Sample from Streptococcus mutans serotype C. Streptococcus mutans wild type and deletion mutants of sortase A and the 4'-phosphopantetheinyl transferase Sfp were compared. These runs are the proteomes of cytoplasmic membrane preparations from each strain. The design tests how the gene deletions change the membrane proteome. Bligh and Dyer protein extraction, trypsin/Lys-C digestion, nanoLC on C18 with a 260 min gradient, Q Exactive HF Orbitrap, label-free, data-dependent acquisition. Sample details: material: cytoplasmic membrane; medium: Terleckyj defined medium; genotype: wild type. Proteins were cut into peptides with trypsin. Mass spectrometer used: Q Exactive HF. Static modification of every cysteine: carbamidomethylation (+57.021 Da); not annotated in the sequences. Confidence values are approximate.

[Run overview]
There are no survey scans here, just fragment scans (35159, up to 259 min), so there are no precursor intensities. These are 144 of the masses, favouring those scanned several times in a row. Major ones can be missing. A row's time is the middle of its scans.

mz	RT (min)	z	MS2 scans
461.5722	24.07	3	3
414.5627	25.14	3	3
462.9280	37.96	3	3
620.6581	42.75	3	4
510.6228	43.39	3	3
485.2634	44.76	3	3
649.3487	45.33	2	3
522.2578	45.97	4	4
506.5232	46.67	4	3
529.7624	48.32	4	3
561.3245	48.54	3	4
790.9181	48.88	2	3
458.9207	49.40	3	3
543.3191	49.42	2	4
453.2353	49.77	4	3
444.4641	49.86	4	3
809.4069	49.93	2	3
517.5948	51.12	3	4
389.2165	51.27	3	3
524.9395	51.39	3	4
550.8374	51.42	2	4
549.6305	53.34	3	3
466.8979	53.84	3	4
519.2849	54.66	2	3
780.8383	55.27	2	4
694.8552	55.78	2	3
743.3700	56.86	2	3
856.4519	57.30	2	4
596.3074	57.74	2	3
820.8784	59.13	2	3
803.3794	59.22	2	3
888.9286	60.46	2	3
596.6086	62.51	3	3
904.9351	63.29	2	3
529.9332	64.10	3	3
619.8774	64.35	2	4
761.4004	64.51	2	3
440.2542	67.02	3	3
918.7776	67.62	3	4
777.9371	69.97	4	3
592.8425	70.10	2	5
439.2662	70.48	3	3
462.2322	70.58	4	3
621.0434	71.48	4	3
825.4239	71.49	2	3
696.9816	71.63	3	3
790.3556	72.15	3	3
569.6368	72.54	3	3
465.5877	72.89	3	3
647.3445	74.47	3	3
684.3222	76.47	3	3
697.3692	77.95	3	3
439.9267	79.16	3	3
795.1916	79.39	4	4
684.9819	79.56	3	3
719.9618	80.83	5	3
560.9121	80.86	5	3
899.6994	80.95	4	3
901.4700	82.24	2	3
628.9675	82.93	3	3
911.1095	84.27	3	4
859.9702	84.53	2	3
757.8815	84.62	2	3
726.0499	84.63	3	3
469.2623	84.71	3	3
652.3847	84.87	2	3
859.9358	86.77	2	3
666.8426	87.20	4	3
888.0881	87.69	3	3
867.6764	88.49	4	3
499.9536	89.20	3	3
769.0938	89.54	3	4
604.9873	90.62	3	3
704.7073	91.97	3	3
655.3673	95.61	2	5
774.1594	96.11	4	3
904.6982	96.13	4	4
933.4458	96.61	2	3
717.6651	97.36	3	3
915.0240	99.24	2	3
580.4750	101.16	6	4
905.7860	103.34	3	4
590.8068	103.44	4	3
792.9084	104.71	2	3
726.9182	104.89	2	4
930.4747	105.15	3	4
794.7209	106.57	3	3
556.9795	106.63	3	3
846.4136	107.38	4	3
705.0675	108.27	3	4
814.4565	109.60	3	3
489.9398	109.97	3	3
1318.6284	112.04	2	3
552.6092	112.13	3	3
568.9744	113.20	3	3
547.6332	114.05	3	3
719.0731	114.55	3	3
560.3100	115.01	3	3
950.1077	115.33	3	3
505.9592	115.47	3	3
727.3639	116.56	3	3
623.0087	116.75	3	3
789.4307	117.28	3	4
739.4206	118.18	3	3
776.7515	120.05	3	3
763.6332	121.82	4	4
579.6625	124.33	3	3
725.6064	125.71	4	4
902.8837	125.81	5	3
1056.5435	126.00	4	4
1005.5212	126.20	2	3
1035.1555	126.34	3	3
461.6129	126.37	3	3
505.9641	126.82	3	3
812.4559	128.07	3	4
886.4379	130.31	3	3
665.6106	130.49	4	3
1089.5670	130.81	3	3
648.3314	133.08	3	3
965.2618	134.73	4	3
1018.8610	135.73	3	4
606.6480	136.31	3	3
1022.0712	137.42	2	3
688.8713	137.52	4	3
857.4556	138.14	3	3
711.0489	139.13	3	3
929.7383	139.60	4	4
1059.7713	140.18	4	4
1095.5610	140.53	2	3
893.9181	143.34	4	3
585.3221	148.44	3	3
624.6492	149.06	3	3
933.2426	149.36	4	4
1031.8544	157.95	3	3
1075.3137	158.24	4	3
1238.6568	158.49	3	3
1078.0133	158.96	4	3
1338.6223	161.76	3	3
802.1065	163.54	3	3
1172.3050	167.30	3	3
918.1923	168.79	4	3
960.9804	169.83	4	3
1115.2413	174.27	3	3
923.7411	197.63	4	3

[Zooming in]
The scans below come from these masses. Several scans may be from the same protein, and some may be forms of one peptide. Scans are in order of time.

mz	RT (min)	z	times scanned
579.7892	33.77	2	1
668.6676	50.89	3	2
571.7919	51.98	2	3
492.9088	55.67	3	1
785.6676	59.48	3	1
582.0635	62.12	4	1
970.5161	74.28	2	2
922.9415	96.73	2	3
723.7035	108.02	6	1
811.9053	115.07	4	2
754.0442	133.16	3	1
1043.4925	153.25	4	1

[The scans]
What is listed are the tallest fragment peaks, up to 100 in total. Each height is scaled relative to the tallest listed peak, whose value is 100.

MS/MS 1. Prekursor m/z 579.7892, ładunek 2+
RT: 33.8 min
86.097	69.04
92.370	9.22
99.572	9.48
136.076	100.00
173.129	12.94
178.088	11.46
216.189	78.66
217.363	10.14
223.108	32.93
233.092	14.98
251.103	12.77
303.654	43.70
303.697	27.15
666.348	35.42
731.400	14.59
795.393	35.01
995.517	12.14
Putative peptide: YSIEAM[Oxidation]TTVK, 90%
Fragment annotation: 666.348 y6 | 795.393 y7 | 995.517 y9 | 251.103 b2 | 233.092 b2-H2O | 223.108 a2 | 86.097 imm L/I | 136.076 imm Y

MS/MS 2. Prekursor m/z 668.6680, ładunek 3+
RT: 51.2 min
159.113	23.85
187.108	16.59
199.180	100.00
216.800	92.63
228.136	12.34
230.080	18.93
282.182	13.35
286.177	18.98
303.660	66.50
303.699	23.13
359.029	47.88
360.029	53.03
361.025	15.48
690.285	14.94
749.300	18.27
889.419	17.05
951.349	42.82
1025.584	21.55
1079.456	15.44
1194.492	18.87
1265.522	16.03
Putative peptide: LISVVLNADKSDSDDDAAR, 90%
Fragment annotation: 749.300 y7 | 951.349 y9 | 1079.456 y10 | 1194.492 y11 | 1265.522 y12 | 690.285 y13²⁺ | 889.419 y17²⁺ | 199.180 a2 | 286.177 int(SVV)

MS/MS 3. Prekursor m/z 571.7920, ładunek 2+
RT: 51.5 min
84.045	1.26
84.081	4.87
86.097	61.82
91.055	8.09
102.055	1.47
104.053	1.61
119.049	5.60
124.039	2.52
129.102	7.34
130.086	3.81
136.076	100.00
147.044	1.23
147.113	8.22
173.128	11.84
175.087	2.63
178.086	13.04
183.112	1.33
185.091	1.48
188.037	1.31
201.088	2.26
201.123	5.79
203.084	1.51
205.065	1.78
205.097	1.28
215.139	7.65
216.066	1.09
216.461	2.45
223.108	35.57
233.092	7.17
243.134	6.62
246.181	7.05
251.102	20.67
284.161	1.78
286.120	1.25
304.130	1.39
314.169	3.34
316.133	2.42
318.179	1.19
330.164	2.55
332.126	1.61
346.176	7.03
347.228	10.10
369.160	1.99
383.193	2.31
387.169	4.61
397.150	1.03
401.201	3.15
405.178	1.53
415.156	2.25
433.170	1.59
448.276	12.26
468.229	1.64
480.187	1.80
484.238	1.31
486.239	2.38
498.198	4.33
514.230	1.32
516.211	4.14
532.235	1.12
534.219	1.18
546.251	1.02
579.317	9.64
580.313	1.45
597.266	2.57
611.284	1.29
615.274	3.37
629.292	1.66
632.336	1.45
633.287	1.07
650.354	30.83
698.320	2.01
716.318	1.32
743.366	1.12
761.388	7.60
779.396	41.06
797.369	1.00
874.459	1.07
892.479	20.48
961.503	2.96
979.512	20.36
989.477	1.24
Relative to scan 1, the neutral mass is about 15.99 Da lighter. The peaks in common include scan 1's b2. Moved by the same mass: that scan's y6 to 650.354, y7 to 779.396, y9 to 979.512.
Putative peptide: YSIEAMTTVK, 99%
Fragment annotation: 147.113 y1 | 246.181 y2 | 347.228 y3 | 448.276 y4 | 579.317 y5 | 650.354 y6 | 779.396 y7 | 892.479 y8 | 979.512 y9 | 251.102 b2 | 129.102 y1-H2O | 130.086 y1-NH3 | 761.388 y7-H2O | 961.503 y9-H2O | 233.092 b2-H2O | 346.176 b3-H2O | 546.251 b5-H2O | 223.108 a2 | 173.128 int(SI-CO) | 183.112 int(SI-H2O) | 201.088 int(EA) | 201.123 int(SI) | 203.084 int(AM) | 215.139 int(IE-CO) | 243.134 int(IE) | 286.120 int(AMT-H2O) | 304.130 int(AMT) | 314.169 int(IEA) | 330.164 int(SIE) | 332.126 int(EAM) | 401.201 int(SIEA) | 405.178 int(AMTT) | 84.045 imm E-H2O | 84.081 imm K-NH3 | 86.097 imm L/I | 102.055 imm E | 104.053 imm M | 136.076 imm Y

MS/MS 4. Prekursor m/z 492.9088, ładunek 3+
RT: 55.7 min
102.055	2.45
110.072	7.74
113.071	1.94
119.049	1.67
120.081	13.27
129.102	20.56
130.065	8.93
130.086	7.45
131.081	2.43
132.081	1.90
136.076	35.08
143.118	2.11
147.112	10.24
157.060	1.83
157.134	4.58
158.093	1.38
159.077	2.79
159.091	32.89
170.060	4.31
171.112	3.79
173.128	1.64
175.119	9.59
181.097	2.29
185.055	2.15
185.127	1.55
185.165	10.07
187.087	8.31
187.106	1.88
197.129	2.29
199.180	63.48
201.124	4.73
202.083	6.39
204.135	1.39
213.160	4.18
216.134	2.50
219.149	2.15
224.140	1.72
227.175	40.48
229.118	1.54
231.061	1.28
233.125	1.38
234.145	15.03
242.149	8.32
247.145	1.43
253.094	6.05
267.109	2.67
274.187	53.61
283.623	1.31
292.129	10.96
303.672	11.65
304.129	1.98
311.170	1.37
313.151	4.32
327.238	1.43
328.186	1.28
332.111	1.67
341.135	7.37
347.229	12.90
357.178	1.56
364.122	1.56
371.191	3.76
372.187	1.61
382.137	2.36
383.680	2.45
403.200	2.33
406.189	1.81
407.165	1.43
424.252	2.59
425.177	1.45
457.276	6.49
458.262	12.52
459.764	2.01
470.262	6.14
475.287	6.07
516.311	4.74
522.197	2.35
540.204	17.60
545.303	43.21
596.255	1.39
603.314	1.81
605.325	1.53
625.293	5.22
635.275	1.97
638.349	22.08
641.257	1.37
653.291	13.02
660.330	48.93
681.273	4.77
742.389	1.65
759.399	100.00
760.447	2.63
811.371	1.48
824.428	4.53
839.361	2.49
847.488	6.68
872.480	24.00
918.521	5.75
Putative peptide: GTEHDIWYQLSK, 99%
Fragment annotation: 147.112 y1 | 234.145 y2 | 347.229 y3 | 475.287 y4 | 638.349 y5 | 824.428 y6 | 159.077 b2 | 425.177 b4 | 540.204 b5 | 653.291 b6 | 839.361 b7 | 129.102 y1-H2O | 130.086 y1-NH3 | 216.134 y2-H2O | 457.276 y4-H2O | 458.262 y4-NH3 | 407.165 b4-H2O | 522.197 b5-H2O | 635.275 b6-H2O | 131.081 a2 | 625.293 a6 | 811.371 a7 | 364.122 int(EHD-H2O) | 382.137 int(EHD) | 102.055 imm E | 110.072 imm H | 136.076 imm Y | 159.091 imm W

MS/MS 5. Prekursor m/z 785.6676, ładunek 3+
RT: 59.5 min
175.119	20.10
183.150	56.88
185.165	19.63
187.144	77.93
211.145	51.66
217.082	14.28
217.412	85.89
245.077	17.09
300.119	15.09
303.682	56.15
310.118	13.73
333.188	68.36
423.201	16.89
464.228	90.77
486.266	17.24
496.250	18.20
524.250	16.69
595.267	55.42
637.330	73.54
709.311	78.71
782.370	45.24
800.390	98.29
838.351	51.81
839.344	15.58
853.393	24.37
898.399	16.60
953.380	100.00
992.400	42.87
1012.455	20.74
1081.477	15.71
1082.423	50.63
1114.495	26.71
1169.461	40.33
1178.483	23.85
Putative peptide: TLGDHIYPDSSSEDENMMSAR, 99%
Fragment annotation: 175.119 y1 | 333.188 y3 | 464.228 y4 | 595.267 y5 | 709.311 y6 | 838.351 y7 | 953.380 y8 | 1082.423 y9 | 1169.461 y10 | 524.250 b5 | 637.330 b6 | 800.390 b7 | 187.144 a2 | 496.250 a5 | 217.082 int(SE) | 245.077 int(ED) | 300.119 int(PDS) | 423.201 int(LGDH)

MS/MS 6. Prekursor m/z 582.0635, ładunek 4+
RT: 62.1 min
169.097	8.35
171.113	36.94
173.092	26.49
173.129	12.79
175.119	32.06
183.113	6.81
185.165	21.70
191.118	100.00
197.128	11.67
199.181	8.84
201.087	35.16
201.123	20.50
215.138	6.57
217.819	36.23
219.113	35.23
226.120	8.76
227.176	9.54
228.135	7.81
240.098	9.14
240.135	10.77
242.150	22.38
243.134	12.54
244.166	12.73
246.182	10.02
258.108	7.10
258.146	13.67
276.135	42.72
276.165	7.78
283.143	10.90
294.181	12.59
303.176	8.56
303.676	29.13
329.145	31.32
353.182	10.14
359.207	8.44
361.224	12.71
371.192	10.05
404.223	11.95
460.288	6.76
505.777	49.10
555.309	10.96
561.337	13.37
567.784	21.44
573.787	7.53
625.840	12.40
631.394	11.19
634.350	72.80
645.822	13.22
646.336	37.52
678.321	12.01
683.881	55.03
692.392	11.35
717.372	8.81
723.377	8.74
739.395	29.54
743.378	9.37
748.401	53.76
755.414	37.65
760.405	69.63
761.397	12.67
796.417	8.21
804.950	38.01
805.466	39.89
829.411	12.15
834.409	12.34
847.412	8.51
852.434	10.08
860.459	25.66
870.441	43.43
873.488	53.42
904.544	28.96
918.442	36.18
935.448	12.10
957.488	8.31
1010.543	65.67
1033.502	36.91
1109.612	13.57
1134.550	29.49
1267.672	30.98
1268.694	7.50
Putative peptide: AFGIAEQLEVGTVHINNKTQR, 99%
Fragment annotation: 175.119 y1 | 303.176 y2 | 404.223 y3 | 760.405 y6 | 873.488 y7 | 1010.543 y8 | 505.777 y8²⁺ | 1109.612 y9 | 555.309 y9²⁺ | 1267.672 y11 | 634.350 y11²⁺ | 683.881 y12²⁺ | 748.401 y13²⁺ | 804.950 y14²⁺ | 646.336 y17³⁺ | 219.113 b2 | 276.135 b3 | 258.146 y4-NH3²⁺ | 743.378 y6-NH3 | 625.840 y11-NH3²⁺ | 739.395 y13-H2O²⁺ | 796.417 y14-NH3²⁺ | 860.459 y15-NH3²⁺ | 191.118 a2 | 171.113 int(GI) | 173.092 int(AE-CO) | 173.129 int(TV-CO) | 183.113 int(TV-H2O) | 201.087 int(AE) | 201.123 int(TV) | 215.138 int(LE-CO) | 228.135 int(IN) | 240.098 int(EQ-H2O) | 242.150 int(QL) | 243.134 int(LE) | 258.108 int(EQ) | 329.145 int(AEQ) | 353.182 int(EQL-H2O) | 371.192 int(EQL)

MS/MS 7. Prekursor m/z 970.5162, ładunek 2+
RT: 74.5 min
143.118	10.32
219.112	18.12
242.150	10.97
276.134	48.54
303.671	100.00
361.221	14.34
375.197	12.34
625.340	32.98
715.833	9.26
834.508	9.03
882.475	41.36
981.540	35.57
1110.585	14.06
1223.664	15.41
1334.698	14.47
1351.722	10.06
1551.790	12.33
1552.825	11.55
Relative to scan 6, the neutral mass is about 385.21 Da lighter. The peaks in common include that scan's b2 and b3. Shifted by that mass: scan 6's y6 to 375.197 (y3 here), y8 to 625.340 (y5 here), y11 to 882.475 (y8 here).
Putative peptide: AFGIAEQLEVGTVHINNK, 99%
Fragment annotation: 375.197 y3 | 625.340 y5 | 882.475 y8 | 981.540 y9 | 1110.585 y10 | 1223.664 y11 | 1351.722 y12 | 1551.790 y14 | 219.112 b2 | 276.134 b3 | 1334.698 y12-NH3 | 242.150 int(QL)

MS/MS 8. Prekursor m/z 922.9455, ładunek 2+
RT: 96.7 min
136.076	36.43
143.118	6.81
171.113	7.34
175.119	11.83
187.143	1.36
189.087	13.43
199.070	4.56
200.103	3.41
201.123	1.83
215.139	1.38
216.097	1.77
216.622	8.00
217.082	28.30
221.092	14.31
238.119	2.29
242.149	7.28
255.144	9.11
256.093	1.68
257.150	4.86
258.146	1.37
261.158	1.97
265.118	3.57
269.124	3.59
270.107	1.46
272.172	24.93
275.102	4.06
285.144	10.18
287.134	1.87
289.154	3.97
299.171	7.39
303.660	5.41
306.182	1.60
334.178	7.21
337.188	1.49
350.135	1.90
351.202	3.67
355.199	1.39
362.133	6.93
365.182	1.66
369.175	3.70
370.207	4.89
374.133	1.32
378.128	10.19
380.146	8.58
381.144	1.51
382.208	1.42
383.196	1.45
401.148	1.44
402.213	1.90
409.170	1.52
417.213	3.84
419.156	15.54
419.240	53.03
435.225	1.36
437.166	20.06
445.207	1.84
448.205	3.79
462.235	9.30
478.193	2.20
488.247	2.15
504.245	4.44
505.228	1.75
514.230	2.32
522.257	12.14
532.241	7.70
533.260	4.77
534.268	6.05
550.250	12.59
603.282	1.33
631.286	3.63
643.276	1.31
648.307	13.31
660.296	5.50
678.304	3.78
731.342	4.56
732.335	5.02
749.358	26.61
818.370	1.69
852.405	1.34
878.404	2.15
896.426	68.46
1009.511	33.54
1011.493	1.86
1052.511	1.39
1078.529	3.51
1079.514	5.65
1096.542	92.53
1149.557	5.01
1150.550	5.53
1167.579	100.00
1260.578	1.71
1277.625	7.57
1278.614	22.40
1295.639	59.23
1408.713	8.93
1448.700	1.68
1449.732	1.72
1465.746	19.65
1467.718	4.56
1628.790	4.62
Putative peptide: SEYGLQASIFTNDFPR, 99%
Fragment annotation: 175.119 y1 | 272.172 y2 | 419.240 y3 | 534.268 y4 | 648.307 y5 | 896.426 y7 | 1009.511 y8 | 1167.579 y10 | 1295.639 y11 | 1408.713 y12 | 1465.746 y13 | 1628.790 y14 | 217.082 b2 | 380.146 b3 | 437.166 b4 | 550.250 b5 | 678.304 b6 | 1096.542 b10 | 255.144 y2-NH3 | 402.213 y3-NH3 | 631.286 y5-NH3 | 732.335 y6-NH3 | 1149.557 y10-H2O | 1150.550 y10-NH3 | 1277.625 y11-H2O | 1278.614 y11-NH3 | 199.070 b2-H2O | 362.133 b3-H2O | 419.156 b4-H2O | 532.241 b5-H2O | 660.296 b6-H2O | 731.342 b7-H2O | 818.370 b8-H2O | 1078.529 b10-H2O | 1079.514 b10-NH3 | 189.087 a2 | 409.170 a4 | 522.257 a5 | 143.118 int(GL-CO) | 171.113 int(GL) | 200.103 int(QA) | 201.123 int(SI) | 216.097 int(TN) | 221.092 int(YG) | 242.149 int(LQ) | 261.158 int(IF) | 269.124 int(QAS-H2O) | 287.134 int(QAS) | 299.171 int(GLQ) | 334.178 int(YGL) | 350.135 int(EYG) | 370.207 int(GLQA) | 462.235 int(YGLQ) | 478.193 int(FTND) | 136.076 imm Y

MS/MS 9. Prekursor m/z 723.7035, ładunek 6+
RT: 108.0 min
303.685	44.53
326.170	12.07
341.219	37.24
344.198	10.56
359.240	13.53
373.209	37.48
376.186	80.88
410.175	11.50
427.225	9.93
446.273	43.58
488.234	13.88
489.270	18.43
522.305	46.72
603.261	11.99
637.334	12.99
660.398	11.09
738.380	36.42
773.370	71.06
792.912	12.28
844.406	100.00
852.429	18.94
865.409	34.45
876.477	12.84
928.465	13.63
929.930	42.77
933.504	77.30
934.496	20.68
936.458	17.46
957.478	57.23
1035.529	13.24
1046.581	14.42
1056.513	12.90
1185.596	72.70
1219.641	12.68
Putative peptide: no reliable match
Seems to contain ions of: FLDLLAGIDDPEK/2 at m/z 723.38, with 373.209 y3 | 376.186 b3 | 488.234 y4 | 489.270 b4 | 603.261 y5 | 773.370 y7 | 844.406 y8 | 1185.596 y11

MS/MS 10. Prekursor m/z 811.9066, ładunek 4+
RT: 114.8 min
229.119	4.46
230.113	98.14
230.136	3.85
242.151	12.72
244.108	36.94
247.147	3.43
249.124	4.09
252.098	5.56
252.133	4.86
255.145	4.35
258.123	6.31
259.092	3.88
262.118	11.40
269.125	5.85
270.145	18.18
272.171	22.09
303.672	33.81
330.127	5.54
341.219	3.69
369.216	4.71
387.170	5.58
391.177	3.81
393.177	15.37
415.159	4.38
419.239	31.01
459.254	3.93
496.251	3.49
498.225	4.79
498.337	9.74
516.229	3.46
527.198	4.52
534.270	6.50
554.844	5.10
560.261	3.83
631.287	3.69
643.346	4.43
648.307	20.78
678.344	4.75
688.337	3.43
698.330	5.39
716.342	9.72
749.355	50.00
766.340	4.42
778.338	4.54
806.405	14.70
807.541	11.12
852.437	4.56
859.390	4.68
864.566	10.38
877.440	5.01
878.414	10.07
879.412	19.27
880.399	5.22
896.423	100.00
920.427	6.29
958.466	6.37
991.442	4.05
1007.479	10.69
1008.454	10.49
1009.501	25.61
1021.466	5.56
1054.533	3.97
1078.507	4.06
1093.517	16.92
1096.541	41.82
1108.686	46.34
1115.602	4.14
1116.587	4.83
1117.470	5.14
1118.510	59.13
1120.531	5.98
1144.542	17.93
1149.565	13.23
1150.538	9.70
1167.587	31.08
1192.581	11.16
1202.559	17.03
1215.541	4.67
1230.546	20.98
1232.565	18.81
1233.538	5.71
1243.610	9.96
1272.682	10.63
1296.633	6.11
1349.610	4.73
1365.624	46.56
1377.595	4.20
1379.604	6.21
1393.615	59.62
Relative to scan 8, the neutral mass is about 1399.72 Da heavier. Recurring here: scan 8's y2, y3, y4, y5, y7, y8 and y10.
Putative peptide: VTSVEEAIEISNKSEYGLQASIFTNDFPR, 90%
Fragment annotation: 272.171 y2 | 419.239 y3 | 534.270 y4 | 648.307 y5 | 749.355 y6 | 896.423 y7 | 1009.501 y8 | 1096.541 y9 | 1167.587 y10 | 879.412 y15²⁺ | 716.342 b7 | 958.466 b9 | 255.145 y2-NH3 | 631.287 y5-NH3 | 878.414 y7-H2O | 496.251 y8-H2O²⁺ | 1149.565 y10-H2O | 1150.538 y10-NH3 | 806.405 y14-NH3²⁺ | 1078.507 y19-H2O²⁺ | 270.145 b3-H2O | 369.216 b4-H2O | 698.330 b7-H2O | 330.127 int(EEA)

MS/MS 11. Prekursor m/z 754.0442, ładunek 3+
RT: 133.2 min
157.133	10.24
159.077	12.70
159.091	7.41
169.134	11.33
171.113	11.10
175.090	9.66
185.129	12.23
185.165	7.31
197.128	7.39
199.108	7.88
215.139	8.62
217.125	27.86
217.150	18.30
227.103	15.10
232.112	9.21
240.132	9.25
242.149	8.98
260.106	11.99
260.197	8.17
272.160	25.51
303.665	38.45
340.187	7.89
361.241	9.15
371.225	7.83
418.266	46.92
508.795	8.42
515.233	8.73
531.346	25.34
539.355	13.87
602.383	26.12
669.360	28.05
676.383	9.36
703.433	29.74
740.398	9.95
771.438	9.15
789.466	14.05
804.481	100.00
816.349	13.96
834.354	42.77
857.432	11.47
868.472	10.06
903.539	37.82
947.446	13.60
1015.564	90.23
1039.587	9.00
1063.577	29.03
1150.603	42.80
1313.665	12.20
Putative peptide: VCASTLSDIYSCVTTAIGTLK, 99%
Fragment annotation: 260.197 y2 | 361.241 y3 | 418.266 y4 | 531.346 y5 | 602.383 y6 | 703.433 y7 | 804.481 y8 | 903.539 y9 | 1063.577 y10 | 1150.603 y11 | 1313.665 y12 | 260.106 b2 | 834.354 b8 | 947.446 b9 | 816.349 b8-H2O | 232.112 a2 | 157.133 int(AI-CO) | 171.113 int(IG) | 185.129 int(AI) | 197.128 int(TL-H2O) | 215.139 int(TL) | 242.149 int(AIG)
Looks chimeric with: SALVIDEELYLPELSLDTLK/3 at m/z 754.41, with 159.077 b2 | 272.160 b3 | 371.225 b4 | 676.383 y6 | 789.466 y7 | 1015.564 y9

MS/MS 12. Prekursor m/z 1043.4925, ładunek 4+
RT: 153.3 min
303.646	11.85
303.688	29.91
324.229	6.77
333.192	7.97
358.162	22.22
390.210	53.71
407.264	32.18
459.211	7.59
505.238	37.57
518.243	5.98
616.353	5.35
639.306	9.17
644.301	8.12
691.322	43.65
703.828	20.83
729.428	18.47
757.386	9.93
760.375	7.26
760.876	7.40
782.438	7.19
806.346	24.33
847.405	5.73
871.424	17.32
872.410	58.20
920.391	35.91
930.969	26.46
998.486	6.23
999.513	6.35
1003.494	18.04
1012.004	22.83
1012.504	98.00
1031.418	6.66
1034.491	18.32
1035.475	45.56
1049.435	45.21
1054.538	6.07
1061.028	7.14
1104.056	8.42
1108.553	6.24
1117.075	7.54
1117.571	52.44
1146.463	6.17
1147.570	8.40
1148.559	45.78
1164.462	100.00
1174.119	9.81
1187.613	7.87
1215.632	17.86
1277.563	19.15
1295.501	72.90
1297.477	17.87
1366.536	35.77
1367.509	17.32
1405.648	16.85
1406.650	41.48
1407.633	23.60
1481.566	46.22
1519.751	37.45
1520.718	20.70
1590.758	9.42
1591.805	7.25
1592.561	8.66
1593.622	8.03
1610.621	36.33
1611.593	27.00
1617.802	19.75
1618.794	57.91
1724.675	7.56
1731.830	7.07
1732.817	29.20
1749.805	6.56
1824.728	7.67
Putative peptide: unassigned
Seems to contain ions of: RSAAEQIDYIEELVNKYPIITIEDAMDENDWDGWK/4 at m/z 1043.25, with 333.192 y2 | 390.210 y3 | 505.238 y4 | 691.322 y5 | 806.346 y6 | 871.424 b8 | 920.391 y7 | 1034.491 b9 | 1049.435 y8 | 1147.570 b10 | 1164.462 y9 | 1295.501 y10 | 1366.536 y11 | 1481.566 y12 | 1617.802 b14 | 1824.728 y15

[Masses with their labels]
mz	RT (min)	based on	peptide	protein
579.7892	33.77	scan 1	YSIEAM[Oxidation]TTVK	gapN
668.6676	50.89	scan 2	LISVVLNADKSDSDDDAAR	dacA
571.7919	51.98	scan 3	YSIEAMTTVK	gapN
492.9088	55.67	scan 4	GTEHDIWYQLSK	citZ
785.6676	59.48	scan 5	TLGDHIYPDSSSEDENMMSAR	dacA
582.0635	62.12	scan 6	AFGIAEQLEVGTVHINNKTQR	gapN
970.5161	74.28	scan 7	AFGIAEQLEVGTVHINNK	gapN
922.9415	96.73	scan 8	SEYGLQASIFTNDFPR	gapN
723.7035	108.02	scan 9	no label	-
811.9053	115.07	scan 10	VTSVEEAIEISNKSEYGLQASIFTNDFPR	gapN
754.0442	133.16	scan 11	VCASTLSDIYSCVTTAIGTLK	citZ
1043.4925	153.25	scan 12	no label	-

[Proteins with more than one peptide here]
- Scans 1, 3, 6, 7, 8 and 10: 5 peptides of NADP-dependent glyceraldehyde-3-phosphate dehydrogenase (gapN, Q59931). These scans cover residues 388-437 and 459-468 of its 475 residues.
- Scans 2 and 5: 2 peptides of serine-type D-Ala-D-Ala carboxypeptidase (dacA, Q8DW26). These scans cover residues 167-187 and 262-280 of its 414 residues.
- Scans 4 and 11: 2 peptides of Citrate synthase (citZ, Q59939). These scans cover residues 195-215 and 281-292 of its 372 residues.